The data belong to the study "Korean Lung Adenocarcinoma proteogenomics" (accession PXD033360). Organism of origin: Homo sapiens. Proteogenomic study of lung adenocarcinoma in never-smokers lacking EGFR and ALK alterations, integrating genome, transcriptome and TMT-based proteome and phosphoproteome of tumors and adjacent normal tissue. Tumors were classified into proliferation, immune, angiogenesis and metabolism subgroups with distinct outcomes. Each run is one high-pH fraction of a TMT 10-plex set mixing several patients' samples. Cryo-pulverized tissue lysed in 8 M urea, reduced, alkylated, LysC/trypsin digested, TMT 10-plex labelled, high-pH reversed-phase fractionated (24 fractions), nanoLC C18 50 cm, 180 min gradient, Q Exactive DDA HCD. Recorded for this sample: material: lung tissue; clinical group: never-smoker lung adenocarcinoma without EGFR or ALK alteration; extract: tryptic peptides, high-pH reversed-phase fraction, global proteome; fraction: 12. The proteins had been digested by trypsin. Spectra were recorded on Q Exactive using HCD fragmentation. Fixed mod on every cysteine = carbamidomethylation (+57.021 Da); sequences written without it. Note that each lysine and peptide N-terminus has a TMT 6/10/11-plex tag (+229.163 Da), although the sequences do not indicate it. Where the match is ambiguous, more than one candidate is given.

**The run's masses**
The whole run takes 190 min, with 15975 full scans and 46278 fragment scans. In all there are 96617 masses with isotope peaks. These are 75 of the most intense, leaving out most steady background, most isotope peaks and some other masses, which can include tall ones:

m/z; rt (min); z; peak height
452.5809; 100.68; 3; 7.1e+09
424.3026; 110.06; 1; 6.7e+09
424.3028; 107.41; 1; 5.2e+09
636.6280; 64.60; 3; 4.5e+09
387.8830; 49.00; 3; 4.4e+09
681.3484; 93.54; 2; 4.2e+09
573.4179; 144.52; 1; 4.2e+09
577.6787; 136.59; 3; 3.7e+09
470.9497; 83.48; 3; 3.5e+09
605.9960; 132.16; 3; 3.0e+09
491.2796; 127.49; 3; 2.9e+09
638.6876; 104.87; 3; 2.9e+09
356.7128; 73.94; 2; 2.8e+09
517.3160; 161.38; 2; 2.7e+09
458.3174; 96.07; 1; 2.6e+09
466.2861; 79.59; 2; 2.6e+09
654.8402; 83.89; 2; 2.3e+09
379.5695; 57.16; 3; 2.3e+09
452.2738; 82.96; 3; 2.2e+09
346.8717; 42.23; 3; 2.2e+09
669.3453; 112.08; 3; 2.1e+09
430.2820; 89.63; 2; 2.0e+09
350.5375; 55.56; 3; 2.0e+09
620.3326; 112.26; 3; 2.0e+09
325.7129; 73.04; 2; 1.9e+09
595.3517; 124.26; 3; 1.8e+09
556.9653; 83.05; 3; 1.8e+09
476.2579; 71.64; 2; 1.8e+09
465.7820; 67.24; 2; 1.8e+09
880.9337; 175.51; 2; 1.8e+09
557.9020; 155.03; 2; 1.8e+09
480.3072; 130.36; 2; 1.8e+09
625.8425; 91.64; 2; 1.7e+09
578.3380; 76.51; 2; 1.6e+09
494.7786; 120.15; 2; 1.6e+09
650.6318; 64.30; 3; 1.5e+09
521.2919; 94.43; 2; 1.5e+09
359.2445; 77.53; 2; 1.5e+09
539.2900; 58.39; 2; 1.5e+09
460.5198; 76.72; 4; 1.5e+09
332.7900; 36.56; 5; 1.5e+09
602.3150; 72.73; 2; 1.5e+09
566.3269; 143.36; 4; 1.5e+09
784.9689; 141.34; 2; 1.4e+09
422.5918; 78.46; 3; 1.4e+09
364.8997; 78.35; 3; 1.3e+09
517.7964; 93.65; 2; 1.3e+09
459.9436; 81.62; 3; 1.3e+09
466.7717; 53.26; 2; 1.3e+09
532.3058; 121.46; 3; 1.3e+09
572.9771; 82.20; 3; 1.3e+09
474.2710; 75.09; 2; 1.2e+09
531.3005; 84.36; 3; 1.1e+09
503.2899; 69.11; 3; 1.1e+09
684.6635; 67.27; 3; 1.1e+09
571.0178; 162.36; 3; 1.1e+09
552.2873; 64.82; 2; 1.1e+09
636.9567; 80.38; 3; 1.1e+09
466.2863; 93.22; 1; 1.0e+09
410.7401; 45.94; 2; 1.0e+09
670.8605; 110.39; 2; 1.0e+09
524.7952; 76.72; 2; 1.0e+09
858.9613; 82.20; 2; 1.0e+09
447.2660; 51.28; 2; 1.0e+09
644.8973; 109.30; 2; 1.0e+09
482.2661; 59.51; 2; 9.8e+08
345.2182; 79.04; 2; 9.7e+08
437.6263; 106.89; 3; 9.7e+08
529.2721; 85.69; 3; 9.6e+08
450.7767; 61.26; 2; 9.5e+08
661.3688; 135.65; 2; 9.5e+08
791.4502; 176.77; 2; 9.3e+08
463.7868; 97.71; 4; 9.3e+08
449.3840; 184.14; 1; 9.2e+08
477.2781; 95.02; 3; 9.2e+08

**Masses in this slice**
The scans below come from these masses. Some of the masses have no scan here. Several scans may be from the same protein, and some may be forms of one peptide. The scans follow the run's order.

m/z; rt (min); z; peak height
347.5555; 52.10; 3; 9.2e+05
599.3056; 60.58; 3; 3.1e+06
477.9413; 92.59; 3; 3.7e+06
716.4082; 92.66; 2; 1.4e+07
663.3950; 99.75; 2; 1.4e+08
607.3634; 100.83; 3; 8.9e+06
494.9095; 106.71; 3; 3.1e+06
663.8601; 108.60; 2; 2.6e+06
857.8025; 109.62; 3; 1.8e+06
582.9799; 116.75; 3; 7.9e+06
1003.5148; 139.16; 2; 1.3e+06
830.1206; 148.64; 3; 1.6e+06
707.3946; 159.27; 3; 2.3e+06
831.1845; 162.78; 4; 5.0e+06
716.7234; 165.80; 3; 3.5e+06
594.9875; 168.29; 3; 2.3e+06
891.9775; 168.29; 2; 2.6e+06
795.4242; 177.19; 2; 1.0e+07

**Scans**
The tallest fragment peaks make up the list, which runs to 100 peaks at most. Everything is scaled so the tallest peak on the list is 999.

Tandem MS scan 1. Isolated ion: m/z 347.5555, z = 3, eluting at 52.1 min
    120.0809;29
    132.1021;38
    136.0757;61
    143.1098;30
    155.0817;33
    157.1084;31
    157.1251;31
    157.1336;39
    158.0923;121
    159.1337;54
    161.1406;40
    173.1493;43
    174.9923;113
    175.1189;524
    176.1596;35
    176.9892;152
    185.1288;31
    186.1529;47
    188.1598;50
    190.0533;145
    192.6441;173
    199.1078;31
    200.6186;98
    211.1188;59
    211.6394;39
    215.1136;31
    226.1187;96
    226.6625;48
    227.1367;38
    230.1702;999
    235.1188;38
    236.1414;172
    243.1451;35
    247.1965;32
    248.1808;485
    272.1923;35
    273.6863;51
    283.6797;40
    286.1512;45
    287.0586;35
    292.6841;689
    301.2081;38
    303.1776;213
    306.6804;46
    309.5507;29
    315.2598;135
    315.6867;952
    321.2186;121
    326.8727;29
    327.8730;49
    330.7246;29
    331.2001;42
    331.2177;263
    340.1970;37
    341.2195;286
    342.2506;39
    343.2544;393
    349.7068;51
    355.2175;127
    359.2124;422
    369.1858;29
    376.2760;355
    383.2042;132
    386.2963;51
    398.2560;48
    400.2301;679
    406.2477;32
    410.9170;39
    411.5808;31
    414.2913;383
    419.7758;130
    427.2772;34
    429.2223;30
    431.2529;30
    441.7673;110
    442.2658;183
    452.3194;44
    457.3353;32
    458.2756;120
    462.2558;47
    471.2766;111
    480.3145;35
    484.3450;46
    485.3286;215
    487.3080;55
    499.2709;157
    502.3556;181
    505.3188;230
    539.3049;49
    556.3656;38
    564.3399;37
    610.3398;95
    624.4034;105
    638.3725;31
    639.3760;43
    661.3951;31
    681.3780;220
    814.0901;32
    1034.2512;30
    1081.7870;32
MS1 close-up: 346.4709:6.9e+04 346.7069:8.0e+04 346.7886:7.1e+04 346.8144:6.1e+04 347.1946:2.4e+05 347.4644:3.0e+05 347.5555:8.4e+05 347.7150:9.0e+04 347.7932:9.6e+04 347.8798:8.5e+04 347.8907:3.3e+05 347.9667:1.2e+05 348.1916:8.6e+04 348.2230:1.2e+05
Top hit: LAARPGAR
Estimated probability: 99%
Source protein: Paired mesoderm homeobox protein 2 (PRRX2, Q99811)
Fragment annotation: 230.1702 intact tag, 400.2301 y4, 175.1189 y1, 343.2544 b1, 414.2913 b2, 681.3780 y7-NH3, 485.3286 b3, 303.1776 y3, 315.2598 a1, 383.2042 y4-NH3, 321.2186 b4++, 158.0923 y1-NH3, 624.4034 b4-NH3, 200.6186 y4++, 226.1187 int PGA, 610.3398 y6-NH3, 386.2963 a2, 349.7068 y7++, 539.3049 y5-NH3, 398.2560 b6++, 286.1512 y3-NH3, 457.3353 a3, 157.1084 y1-H2O

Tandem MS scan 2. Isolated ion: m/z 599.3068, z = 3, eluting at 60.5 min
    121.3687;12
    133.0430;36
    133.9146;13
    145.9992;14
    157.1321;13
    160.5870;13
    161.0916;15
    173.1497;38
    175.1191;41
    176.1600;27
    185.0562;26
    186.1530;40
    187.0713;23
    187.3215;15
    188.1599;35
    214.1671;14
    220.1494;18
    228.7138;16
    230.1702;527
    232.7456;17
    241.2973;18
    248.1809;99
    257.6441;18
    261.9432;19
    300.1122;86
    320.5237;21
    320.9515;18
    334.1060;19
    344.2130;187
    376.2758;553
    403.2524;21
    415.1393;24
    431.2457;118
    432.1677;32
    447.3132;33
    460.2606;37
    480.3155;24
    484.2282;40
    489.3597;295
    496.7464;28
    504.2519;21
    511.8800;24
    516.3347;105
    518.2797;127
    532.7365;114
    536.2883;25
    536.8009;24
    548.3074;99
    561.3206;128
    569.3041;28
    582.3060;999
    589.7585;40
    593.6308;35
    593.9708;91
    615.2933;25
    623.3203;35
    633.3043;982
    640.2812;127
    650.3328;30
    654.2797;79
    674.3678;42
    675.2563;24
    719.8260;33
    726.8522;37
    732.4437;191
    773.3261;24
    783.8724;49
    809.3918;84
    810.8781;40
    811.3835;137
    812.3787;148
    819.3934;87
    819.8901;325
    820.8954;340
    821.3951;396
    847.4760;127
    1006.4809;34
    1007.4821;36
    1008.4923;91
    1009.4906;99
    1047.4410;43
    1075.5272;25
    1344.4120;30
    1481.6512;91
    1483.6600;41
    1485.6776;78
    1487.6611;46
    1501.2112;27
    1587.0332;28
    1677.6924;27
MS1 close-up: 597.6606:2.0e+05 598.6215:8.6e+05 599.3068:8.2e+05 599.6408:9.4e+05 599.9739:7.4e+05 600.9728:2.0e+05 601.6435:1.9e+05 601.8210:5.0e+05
Top hit: NSSDCRDNEIK
Estimated probability: 99%
Source protein: PHD finger protein 3 (PHF3, Q92576)
Fragment annotation: 582.3060 y7++, 633.3043 b4, 376.2758 y1, 230.1702 intact tag, 489.3597 y2, 732.4437 y4, 344.2130 b1, 847.4760 y5, 518.2797 b3, 431.2457 b2, 532.7365 b7++, 654.2797 b9++, 1047.4410 b7-NH3, 589.7585 b8++, 726.8522 y10++, 133.0430 immonium C(cam), 593.6308 p-NH3+++, 432.1677 int DCR, 615.2933 b4-H2O, 403.2524 a2

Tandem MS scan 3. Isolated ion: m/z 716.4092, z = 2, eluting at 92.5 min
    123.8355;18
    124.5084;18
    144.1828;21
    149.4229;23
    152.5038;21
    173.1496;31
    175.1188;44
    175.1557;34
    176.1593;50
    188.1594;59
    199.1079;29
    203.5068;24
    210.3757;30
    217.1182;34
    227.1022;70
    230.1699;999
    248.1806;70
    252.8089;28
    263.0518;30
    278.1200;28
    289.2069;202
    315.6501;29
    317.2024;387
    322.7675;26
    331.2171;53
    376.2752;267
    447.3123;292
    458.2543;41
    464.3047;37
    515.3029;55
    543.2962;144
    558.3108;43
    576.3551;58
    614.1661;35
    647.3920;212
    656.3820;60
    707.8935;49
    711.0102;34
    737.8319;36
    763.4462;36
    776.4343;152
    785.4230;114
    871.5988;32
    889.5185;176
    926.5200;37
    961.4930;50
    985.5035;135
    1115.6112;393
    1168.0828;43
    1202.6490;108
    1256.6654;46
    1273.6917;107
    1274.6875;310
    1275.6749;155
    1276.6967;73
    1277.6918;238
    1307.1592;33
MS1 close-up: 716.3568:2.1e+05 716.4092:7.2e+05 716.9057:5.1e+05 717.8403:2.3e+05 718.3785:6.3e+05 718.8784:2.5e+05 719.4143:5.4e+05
Top hit: SPELQ(+0.98)AEAK
Estimated probability: 99%
Source protein: Apolipoprotein A-II (APOA2, P02652)
Fragment annotation: 230.1699 intact tag, 1115.6112 y8, 317.2024 b1, 447.3123 y2, 376.2752 y1, 647.3920 y4, 289.2069 a1, 889.5185 y6, 776.4343 y5, 543.2962 b3, 985.5035 b7, 785.4230 b5, 227.1022 int PE, 656.3820 b4, 576.3551 y3, 515.3029 a3, 707.8935 p-NH3++, 558.3108 y8++, 199.1079 int PE-CO

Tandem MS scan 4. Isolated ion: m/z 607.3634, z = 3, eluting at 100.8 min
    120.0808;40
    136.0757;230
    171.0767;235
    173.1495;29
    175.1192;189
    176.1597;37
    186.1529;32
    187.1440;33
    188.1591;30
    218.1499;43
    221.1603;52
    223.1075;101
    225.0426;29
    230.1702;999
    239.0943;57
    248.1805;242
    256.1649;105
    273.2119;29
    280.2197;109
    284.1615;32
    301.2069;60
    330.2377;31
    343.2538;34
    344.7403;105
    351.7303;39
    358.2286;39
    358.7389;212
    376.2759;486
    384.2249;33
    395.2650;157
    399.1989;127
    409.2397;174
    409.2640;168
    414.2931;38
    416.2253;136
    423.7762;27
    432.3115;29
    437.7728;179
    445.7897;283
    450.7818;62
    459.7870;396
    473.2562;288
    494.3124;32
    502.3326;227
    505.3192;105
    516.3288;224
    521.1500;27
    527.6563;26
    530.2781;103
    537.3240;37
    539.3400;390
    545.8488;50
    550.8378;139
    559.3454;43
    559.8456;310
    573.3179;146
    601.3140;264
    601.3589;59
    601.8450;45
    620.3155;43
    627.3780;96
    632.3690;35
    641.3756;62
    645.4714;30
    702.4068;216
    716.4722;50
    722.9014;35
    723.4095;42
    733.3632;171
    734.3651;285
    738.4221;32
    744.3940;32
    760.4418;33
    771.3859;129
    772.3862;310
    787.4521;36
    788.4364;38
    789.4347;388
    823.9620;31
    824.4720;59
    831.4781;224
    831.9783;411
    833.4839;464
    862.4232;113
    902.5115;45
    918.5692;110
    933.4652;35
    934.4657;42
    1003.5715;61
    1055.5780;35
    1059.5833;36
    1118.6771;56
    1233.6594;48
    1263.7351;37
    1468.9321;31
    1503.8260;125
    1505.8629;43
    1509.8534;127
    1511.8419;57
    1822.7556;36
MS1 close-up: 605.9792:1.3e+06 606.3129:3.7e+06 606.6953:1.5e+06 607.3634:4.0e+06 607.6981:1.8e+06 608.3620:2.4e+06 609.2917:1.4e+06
Top hit: KETTLSYYK
Estimated probability: 99%
Source protein: Fermitin family homolog 3 (FERMT3, Q86UX7)
Fragment annotation: 230.1702 intact tag, 376.2759 y1, 459.7870 b4++, 539.3400 y2, 789.4347 y4, 559.8456 b6++, 136.0757 immonium Y, 516.3288 b5++, 702.4068 y3, 358.7389 b2++, 409.2640 b3++, 550.8378 b6-H2O++, 918.5692 b4, 450.7818 b4-H2O++, 641.3756 b7++, 1003.5715 y6, 601.3589 p-H2O+++, 1118.6771 b6, 716.4722 b2, 1233.6594 y8, 902.5115 y5, 723.4095 b8++ iso1, 1263.7351 b7-H2O, 722.9014 b8++, 632.3690 b7-H2O++

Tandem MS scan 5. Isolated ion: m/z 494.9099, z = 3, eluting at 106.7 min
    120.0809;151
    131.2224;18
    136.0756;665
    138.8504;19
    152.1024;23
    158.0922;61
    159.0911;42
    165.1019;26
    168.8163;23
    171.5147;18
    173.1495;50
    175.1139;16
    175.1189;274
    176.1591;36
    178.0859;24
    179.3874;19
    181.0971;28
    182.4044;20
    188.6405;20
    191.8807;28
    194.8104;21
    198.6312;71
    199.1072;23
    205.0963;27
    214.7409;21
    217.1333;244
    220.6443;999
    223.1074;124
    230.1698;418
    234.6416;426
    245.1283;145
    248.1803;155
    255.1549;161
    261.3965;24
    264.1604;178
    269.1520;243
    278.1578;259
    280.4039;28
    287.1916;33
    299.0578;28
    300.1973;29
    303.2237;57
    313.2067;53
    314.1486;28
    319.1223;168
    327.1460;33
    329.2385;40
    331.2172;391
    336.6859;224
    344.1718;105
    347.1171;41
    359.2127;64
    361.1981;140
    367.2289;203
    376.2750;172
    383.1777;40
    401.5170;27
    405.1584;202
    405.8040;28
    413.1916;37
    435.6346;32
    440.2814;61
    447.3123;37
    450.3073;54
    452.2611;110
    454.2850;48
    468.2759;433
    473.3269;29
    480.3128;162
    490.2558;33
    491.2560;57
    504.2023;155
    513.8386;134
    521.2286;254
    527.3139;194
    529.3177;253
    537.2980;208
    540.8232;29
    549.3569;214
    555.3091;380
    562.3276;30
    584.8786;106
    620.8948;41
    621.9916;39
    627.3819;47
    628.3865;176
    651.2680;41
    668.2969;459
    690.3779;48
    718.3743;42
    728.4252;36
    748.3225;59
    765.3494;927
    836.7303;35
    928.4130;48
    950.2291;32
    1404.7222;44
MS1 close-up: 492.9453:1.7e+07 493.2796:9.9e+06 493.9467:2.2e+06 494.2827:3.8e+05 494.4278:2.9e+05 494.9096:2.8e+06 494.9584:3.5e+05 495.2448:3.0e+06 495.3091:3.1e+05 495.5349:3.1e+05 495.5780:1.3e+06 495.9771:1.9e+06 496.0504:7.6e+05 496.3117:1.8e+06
Top hit: THSYPFCWR
Estimated probability: 99%
Source protein: Isoleucine--tRNA ligase, cytoplasmic (IARS1, P41252)
Fragment annotation: 765.3494 y5, 136.0756 immonium Y, 668.2969 y4, 468.2759 b2, 234.6416 b2++, 230.1698 intact tag, 331.2172 b1, 555.3091 b3, 175.1189 y1, 278.1578 b3++, 521.2286 y3, 217.1333 int PF-CO, 269.1520 b3-H2O++, 537.2980 b3-H2O, 405.1584 int PFC, 527.3139 a3, 319.1223 int CW-CO, 504.2023 y3-NH3, 120.0809 immonium F, 245.1283 int PF, 361.1981 y2, 344.1718 y2-NH3, 158.0922 y1-NH3, 440.2814 a2, 748.3225 y5-NH3, 303.2237 a1, 690.3779 a4, 928.4130 y6, 718.3743 b4, 159.0911 immonium W, 651.2680 y4-NH3, 347.1171 int CW, 383.1777 y5++

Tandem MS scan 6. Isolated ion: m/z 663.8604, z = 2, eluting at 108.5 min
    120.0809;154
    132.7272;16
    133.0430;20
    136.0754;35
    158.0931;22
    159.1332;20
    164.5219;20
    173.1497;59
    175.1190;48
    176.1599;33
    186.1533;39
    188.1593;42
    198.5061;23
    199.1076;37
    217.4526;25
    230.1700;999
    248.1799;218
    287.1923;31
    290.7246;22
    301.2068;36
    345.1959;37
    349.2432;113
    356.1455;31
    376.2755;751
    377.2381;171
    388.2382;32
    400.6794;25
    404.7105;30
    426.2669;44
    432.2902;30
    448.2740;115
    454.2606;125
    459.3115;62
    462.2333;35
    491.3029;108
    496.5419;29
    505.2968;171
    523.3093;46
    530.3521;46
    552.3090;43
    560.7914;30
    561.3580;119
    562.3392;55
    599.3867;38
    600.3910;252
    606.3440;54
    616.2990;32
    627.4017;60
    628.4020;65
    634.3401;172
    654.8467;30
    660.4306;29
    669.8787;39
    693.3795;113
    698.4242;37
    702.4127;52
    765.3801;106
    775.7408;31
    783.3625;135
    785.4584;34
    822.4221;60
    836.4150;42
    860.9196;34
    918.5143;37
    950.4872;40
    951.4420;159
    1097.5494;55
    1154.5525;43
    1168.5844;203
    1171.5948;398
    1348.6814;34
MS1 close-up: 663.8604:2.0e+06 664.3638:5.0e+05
Top hit: FQEMADK
Estimated probability: 99%
Source protein: Coatomer subunit epsilon (COPE, O14579)
Fragment annotation: 230.1700 intact tag, 376.2755 y1, 634.3401 b3, 505.2968 b2, 377.2381 b1, 951.4420 b6, 120.0809 immonium F, 693.3795 y4, 349.2432 a1, 491.3029 y2, 765.3801 b4, 822.4221 y5, 562.3392 y3, 606.3440 a3, 836.4150 b5, 950.4872 y6

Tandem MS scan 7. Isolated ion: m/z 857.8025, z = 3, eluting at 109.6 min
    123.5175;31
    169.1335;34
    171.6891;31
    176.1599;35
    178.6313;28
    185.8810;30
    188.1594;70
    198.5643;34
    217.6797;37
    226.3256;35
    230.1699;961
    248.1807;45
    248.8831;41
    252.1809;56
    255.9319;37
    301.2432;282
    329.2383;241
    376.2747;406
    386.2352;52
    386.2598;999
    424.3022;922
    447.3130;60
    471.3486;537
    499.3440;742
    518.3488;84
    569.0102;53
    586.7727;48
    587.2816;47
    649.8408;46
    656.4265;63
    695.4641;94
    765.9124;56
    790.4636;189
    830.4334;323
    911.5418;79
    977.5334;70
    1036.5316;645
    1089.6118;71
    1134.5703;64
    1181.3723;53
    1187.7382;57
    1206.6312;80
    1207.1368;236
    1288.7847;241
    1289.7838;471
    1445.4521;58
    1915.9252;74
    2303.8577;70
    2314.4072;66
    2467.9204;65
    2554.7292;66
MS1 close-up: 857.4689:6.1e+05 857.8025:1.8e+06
Top hit: VGIPVTDENGNRLGESANAAK isolated at M+1
Estimated probability: 99%
Source protein: Sideroflexin-1 (SFXN1, Q9H9B4)
Fragment annotation: 386.2598 b2, 230.1699 intact tag, 499.3440 b3, 1036.5316 y18++, 471.3486 a3, 376.2747 y1, 830.4334 y14++, 301.2432 a1, 329.2383 b1, 790.4636 y6, 695.4641 b5, 518.3488 y3, 911.5418 b7, 1089.6118 y9, 447.3130 y2, 765.9124 y13++

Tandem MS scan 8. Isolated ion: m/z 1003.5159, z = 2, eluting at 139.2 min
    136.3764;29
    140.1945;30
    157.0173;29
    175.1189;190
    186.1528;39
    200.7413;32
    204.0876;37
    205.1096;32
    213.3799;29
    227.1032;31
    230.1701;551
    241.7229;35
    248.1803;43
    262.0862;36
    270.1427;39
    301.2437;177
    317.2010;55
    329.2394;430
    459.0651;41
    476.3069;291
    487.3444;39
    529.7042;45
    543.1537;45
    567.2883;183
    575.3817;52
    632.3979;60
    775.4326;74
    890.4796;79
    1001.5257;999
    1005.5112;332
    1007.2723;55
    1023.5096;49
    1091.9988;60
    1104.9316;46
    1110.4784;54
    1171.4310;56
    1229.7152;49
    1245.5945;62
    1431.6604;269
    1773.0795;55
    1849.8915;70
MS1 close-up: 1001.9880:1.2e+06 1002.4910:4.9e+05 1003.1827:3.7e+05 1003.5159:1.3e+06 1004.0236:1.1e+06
Top hit: VFVGEEDPEAESVTLR
Estimated probability: 99%
Source protein: Fermitin family homolog 3 (FERMT3, Q86UX7)
Fragment annotation: 1001.5257 y9, 230.1701 intact tag, 329.2394 b1, 1005.5112 b7, 476.3069 b2, 175.1189 y1, 301.2437 a1, 890.4796 b6, 775.4326 y7, 1245.5945 y11, 632.3979 b4, 575.3817 b3, 227.1032 int PE

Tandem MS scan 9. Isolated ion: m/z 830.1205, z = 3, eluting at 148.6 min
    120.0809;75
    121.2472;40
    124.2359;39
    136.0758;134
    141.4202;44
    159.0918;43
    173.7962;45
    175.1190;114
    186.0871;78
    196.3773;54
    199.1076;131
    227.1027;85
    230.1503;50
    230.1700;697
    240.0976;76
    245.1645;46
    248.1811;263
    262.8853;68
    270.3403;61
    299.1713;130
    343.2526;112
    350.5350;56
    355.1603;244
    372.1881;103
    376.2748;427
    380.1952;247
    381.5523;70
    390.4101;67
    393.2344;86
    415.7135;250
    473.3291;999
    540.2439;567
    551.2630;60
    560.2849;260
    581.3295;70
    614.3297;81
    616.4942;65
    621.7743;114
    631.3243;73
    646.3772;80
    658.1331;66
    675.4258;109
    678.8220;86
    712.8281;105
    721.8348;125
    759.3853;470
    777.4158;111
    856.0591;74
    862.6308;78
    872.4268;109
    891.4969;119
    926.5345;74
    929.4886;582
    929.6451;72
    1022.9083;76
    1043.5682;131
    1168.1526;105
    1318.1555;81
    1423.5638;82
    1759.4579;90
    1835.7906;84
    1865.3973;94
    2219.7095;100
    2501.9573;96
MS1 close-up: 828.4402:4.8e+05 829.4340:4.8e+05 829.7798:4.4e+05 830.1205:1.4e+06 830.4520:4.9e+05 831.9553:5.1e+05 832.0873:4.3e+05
Top hit: NSEAQAVIQGALNASETTPK isolated at M+1
Estimated probability: 90%
Source protein: Neuron navigator 1 (NAV1, Q8NEY1)
Fragment annotation: 473.3291 y2, 230.1700 intact tag, 929.4886 b7, 759.3853 b5, 376.2748 y1, 560.2849 b3, 299.1713 int QAV, 891.4969 y6, 675.4258 y4, 631.3243 b4

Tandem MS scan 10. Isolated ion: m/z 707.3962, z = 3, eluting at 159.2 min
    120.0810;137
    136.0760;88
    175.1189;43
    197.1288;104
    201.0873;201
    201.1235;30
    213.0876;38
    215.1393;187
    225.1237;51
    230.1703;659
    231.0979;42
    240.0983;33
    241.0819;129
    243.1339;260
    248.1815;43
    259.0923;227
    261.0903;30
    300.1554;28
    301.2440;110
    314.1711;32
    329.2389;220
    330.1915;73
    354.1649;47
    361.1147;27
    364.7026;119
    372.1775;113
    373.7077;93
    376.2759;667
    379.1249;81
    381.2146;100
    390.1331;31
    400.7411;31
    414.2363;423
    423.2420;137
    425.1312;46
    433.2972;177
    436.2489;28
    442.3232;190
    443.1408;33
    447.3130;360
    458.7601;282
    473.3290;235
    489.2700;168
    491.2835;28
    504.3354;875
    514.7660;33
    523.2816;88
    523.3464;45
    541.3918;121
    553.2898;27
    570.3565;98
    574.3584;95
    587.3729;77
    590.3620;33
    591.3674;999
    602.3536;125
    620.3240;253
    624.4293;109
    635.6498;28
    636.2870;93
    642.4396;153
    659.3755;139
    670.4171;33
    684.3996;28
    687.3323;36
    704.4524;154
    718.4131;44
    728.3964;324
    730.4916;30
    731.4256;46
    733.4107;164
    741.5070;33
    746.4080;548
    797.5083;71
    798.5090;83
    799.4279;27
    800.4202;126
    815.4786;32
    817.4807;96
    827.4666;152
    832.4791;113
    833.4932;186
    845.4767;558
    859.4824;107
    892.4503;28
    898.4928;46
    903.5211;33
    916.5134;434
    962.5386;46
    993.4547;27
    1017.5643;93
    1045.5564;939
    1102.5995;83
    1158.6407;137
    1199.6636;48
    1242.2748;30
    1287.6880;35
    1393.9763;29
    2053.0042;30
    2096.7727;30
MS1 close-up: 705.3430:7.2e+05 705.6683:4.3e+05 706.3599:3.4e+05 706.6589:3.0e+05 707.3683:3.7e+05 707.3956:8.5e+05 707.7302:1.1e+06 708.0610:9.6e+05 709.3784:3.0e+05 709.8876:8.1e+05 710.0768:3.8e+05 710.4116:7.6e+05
Top hit: VCIGSVAELEELSGAK
Estimated probability: 99%
Source protein: Isoleucine--tRNA ligase, cytoplasmic (IARS1, P41252)
Fragment annotation: 591.3674 y4, 1045.5564 b8, 504.3354 y3, 376.2759 y1, 230.1703 intact tag, 845.4767 b6, 746.4080 b5, 916.5134 b7, 447.3130 y2, 728.3964 b5-H2O, 243.1339 int EL, 259.0923 int EE, 329.2389 b1, 201.0873 int AE, 215.1393 int EL-CO, 833.4932 y6, 489.2700 b2, 704.4524 y5, 827.4666 b6-H2O, 659.3755 b4, 1158.6407 b9, 241.0819 int EE-H2O, 602.3536 b3, 372.1775 int ELE, 301.2440 a1, 817.4807 a6, 574.3584 a3, 1017.5643 a8, 225.1237 int EL-H2O, 354.1649 int ELE-H2O, 962.5386 y7, 718.4131 a5, 231.0979 int EE-CO, 1287.6880 b10, 815.4786 y6-H2O, 314.1711 int AEL, 201.1235 int LS, 300.1554 int VAE

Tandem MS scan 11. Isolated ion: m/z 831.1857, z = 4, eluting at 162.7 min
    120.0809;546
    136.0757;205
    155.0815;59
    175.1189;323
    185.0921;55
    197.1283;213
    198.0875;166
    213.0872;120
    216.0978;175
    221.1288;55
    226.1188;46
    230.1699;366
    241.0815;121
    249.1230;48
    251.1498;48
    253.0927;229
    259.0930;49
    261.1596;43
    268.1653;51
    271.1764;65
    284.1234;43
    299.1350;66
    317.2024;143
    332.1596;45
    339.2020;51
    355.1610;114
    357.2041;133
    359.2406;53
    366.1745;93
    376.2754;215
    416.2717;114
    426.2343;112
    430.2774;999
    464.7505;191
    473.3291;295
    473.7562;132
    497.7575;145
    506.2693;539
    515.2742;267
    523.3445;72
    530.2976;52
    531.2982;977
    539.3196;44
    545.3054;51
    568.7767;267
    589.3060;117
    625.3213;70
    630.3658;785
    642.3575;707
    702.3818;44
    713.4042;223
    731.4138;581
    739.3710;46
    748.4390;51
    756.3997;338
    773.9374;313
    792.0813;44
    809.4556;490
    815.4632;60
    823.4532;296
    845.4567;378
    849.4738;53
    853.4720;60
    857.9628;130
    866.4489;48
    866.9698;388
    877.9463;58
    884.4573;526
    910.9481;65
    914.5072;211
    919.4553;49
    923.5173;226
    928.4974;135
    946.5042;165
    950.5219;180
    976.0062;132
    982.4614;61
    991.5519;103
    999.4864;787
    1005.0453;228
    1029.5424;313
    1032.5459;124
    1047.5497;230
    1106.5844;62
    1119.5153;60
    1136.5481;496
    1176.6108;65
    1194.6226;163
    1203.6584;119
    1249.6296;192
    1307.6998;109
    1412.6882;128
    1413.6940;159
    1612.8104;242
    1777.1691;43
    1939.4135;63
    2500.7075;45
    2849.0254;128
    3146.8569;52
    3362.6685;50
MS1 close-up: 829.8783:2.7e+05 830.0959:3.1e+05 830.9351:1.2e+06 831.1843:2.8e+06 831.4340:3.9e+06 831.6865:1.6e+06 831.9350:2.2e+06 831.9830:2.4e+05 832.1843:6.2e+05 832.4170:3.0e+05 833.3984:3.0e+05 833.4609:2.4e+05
Top hit: SVDVTNTTFLLM(+15.99)AASIYLHDQNPDAALR
Estimated probability: 90%
Source protein: Coatomer subunit epsilon (COPE, O14579)
Fragment annotation: 430.2774 y4, 531.2982 b3, 999.4864 y9, 630.3658 b4, 642.3575 y6, 731.4138 b5, 120.0809 immonium F, 884.4573 y8, 1136.5481 y10, 845.4567 b6, 230.1699 intact tag, 756.3997 y7, 175.1189 y1, 1029.5424 b8-H2O, 568.7767 y10++, 1612.8104 y14, 1047.5497 b8, 253.0927 int HD, 713.4042 b5-H2O, 136.0757 immonium Y, 1249.6296 y11, 216.0978 int TN, 198.0875 int TN-H2O, 946.5042 b7, 1194.6226 b9, 1413.6940 y12 iso1, 317.2024 b1, 928.4974 b7-H2O, 1412.6882 y12, 213.0872 int PD, 355.1610 int PDAA, 416.2717 b2, 1307.6998 b10, 366.1745 int LHD, 625.3213 y11++, 271.1764 y2-NH3, 1176.6108 b9-H2O, 982.4614 y9-NH3, 1119.5153 y10-NH3, 877.9463 y16++, 221.1288 int TF-CO, 185.0921 int PD-CO, 359.2406 y3, 545.3054 y5, 866.4489 y8-H2O, 249.1230 int TF, 251.1498 int LH, 739.3710 y7-NH3, 261.1596 int FL, 284.1234 int PDA

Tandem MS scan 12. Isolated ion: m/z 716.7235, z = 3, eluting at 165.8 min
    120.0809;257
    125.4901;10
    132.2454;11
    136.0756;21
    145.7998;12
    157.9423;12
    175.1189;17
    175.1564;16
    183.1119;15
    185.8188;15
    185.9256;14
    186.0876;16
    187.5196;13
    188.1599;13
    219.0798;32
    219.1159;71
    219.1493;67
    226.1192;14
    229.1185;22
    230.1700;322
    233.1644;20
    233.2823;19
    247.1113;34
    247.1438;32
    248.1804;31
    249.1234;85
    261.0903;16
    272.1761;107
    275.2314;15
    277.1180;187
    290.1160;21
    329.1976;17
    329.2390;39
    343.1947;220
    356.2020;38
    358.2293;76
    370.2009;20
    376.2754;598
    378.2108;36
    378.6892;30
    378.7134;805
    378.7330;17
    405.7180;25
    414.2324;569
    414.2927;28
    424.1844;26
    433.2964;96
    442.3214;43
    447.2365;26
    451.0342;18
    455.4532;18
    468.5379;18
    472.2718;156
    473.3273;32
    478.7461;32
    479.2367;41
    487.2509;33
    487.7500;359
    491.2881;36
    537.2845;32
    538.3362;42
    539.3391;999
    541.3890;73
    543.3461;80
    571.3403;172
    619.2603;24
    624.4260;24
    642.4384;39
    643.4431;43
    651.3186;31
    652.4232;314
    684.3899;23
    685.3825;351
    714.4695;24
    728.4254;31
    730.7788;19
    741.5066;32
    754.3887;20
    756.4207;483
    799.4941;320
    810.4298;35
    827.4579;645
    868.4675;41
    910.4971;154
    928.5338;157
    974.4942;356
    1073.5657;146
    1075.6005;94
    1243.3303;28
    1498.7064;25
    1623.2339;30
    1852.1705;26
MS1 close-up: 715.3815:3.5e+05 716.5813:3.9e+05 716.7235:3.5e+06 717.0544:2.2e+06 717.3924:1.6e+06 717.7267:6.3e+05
Top hit: QNVNAAM(+15.99)VFEFLYK
Estimated probability: 99%
Source protein: AP-2 complex subunit mu (AP2M1, Q96CW1)
Fragment annotation: 539.3391 y2, 827.4579 b6, 376.2754 y1, 756.4207 b5, 974.4942 b7, 685.3825 b4, 230.1700 intact tag, 799.4941 y4, 652.4232 y3, 120.0809 immonium F, 277.1180 int FE, 571.3403 b3, 928.5338 y5, 472.2718 b2, 910.4971 b7-CH4SO, 1073.5657 b8, 1075.6005 y6, 249.1234 int FE-CO, 543.3461 a3, 358.2293 b1, 219.1159 int M(+15.99)V-CO, 219.1493 int VF-CO, 810.4298 b6-NH3, 247.1113 int M(+15.99)V, 247.1438 int VF, 219.0798 int AM(+15.99), 728.4254 a5, 424.1844 int FEF, 136.0756 immonium Y, 290.1160 int AAM(+15.99), 186.0876 int NA

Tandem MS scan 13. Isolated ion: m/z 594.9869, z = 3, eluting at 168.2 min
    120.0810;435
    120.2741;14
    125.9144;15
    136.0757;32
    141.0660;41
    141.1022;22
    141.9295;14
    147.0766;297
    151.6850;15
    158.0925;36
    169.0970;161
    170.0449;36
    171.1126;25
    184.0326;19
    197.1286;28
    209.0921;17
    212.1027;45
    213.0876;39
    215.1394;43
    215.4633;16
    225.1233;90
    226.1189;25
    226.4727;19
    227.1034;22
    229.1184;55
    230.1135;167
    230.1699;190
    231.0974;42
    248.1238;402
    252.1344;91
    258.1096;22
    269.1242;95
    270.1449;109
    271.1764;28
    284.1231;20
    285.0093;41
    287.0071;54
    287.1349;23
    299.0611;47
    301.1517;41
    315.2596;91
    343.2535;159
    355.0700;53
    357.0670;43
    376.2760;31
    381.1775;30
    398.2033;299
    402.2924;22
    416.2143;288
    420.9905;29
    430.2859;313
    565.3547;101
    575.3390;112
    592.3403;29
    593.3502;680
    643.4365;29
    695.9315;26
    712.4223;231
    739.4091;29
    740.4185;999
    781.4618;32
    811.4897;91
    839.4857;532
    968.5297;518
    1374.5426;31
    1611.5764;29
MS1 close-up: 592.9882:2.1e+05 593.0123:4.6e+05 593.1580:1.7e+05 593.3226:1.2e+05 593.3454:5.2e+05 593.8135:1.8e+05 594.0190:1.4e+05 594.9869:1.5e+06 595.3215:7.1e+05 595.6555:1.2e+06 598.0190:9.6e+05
Top hit: LSYFVELGTQPATQ
Estimated probability: 99%
Source protein: Apolipoprotein A-II (APOA2, P02652)
Fragment annotation: 740.4185 b4, 593.3502 b3, 839.4857 b5, 968.5297 b6, 120.0810 immonium F, 248.1238 y2, 430.2859 b2, 398.2033 y4-H2O, 147.0766 y1, 416.2143 y4, 712.4223 a4, 230.1699 intact tag, 230.1135 y2-H2O, 169.0970 int PA, 343.2535 b1, 575.3390 b3-H2O, 270.1449 int PAT, 565.3547 a3, 269.1242 int GTQ-H2O, 315.2596 a1, 811.4897 a5, 252.1344 int PAT-H2O, 229.1184 int VE, 231.0974 y2-NH3, 301.1517 y3-H2O, 136.0757 immonium Y, 226.1189 int QP, 171.1126 int LG, 287.1349 int GTQ, 402.2924 a2, 141.1022 int PA-CO

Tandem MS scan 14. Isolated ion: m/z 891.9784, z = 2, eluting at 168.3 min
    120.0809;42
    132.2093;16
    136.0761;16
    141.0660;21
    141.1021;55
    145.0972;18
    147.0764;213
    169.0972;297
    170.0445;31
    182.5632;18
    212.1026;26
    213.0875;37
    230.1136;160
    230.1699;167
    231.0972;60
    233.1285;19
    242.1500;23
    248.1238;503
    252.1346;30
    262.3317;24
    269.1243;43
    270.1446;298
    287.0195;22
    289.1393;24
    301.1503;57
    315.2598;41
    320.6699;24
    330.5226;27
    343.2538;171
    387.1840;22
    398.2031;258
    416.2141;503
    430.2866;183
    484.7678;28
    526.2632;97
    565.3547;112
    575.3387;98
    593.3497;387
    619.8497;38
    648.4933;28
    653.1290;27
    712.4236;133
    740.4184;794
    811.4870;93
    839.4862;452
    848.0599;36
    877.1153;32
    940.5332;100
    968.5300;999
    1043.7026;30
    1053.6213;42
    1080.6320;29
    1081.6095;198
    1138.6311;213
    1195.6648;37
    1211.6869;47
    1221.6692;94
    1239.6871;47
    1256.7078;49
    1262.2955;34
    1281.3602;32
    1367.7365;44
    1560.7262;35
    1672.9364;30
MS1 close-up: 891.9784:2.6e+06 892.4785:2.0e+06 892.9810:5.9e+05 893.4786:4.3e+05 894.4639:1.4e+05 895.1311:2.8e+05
Same neutral mass as scan 13, at another charge and at about the same time. Recurring here: scan 13's b2, b3, b4, b5, b6, y1, y2 and y4.
Top hit: LSYFVELGTQPATQ
Estimated probability: 99%
Source protein: Apolipoprotein A-II (APOA2, P02652)
Fragment annotation: 968.5300 b6, 740.4184 b4, 416.2141 y4, 248.1238 y2, 839.4862 b5, 593.3497 b3, 270.1446 int PAT, 169.0972 int PA, 398.2031 y4-H2O, 1138.6311 b8, 147.0764 y1, 1081.6095 b7, 430.2866 b2, 343.2538 b1, 230.1699 intact tag, 230.1136 y2-H2O, 712.4236 a4, 565.3547 a3, 940.5332 a6, 575.3387 b3-H2O, 526.2632 y5-H2O, 1221.6692 b9-H2O, 811.4870 a5, 231.0972 y2-NH3, 301.1503 y3-H2O, 141.1021 int PA-CO, 1211.6869 a9, 1239.6871 b9, 1367.7365 b10, 1053.6213 a7, 120.0809 immonium F, 315.2598 a1, 252.1346 int PAT-H2O, 136.0761 immonium Y

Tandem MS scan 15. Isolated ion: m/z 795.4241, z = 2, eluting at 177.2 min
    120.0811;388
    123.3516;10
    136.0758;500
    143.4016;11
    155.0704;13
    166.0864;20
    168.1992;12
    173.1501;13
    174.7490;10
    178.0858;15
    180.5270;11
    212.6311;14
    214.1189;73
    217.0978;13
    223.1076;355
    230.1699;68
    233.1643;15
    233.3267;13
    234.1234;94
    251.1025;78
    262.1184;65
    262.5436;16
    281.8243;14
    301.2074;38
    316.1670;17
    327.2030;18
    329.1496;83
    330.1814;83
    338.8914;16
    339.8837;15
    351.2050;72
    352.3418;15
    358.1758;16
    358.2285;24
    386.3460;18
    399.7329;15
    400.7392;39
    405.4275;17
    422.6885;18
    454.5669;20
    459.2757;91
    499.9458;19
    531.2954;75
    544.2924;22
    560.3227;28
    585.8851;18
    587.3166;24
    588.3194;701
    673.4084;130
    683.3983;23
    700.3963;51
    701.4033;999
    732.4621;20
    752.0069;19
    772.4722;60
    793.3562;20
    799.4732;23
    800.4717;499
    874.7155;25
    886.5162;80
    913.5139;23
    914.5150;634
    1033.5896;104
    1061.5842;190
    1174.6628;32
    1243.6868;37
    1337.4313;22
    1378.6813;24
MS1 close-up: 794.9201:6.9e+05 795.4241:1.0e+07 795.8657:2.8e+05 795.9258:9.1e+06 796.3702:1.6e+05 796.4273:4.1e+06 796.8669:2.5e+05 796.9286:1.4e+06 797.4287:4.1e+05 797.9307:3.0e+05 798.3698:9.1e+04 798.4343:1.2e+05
Top hit: AGTELVNFLSYF
Estimated probability: 99%
Source protein: Apolipoprotein A-II (APOA2, P02652)
Fragment annotation: 701.4033 b5, 588.3194 b4, 914.5150 b7, 136.0758 immonium Y, 800.4717 b6, 120.0811 immonium F, 223.1076 int SY-CO, 1061.5842 b8, 673.4084 a5, 1033.5896 a8, 234.1234 int NF-CO, 459.2757 b3, 329.1496 y2, 886.5162 a7, 251.1025 int SY, 214.1189 int VN, 230.1699 intact tag, 262.1184 int NF, 772.4722 a6, 301.2074 b1, 1243.6868 b10-H2O, 1174.6628 b9, 560.3227 a4, 358.2285 b2, 683.3983 b5-H2O, 166.0864 y1, 327.2030 int LVN

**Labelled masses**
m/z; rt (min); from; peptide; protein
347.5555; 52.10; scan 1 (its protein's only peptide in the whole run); LAARPGAR; PRRX2 (rests on one peptide)
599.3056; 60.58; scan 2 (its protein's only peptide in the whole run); NSSDCRDNEIK; PHF3 (rests on one peptide)
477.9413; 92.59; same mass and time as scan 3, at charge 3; SPELQ(+0.98)AEAK; APOA2
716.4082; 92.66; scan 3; SPELQ(+0.98)AEAK; APOA2
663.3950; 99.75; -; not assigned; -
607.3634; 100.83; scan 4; KETTLSYYK; FERMT3
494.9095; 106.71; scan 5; THSYPFCWR; IARS1
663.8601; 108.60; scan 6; FQEMADK; COPE
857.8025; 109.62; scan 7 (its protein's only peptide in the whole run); VGIPVTDENGNRLGESANAAK isolated at M+1; SFXN1 (rests on one peptide)
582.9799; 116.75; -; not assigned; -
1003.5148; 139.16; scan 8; VFVGEEDPEAESVTLR; FERMT3
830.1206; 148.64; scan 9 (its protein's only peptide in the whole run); NSEAQAVIQGALNASETTPK isolated at M+1; NAV1 (rests on one peptide)
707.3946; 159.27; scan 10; VCIGSVAELEELSGAK; IARS1
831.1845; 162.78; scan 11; SVDVTNTTFLLM(+15.99)AASIYLHDQNPDAALR; COPE
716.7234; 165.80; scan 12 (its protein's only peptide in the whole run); QNVNAAM(+15.99)VFEFLYK; AP2M1 (rests on one peptide)
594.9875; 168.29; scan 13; LSYFVELGTQPATQ; APOA2
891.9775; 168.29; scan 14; LSYFVELGTQPATQ; APOA2
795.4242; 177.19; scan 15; AGTELVNFLSYF; APOA2

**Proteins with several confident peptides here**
- Scans 3, 13, 14 and 15: 3 peptides of Apolipoprotein A-II (APOA2, P02652). These scans cover residues 54-62 and 79-100 of its 100 residues.
- Scans 4 and 8: 2 peptides of Fermitin family homolog 3 (FERMT3, Q86UX7). These scans cover residues 20-35 and 381-389 of its 667 residues.
- Scans 5 and 10: 2 peptides of Isoleucine--tRNA ligase, cytoplasmic (IARS1, P41252). These scans cover residues 394-402 and 479-494 of its 1262 residues.
- Scans 6 and 11: 2 peptides of Coatomer subunit epsilon (COPE, O14579). These scans cover residues 111-138 and 205-211 of its 308 residues.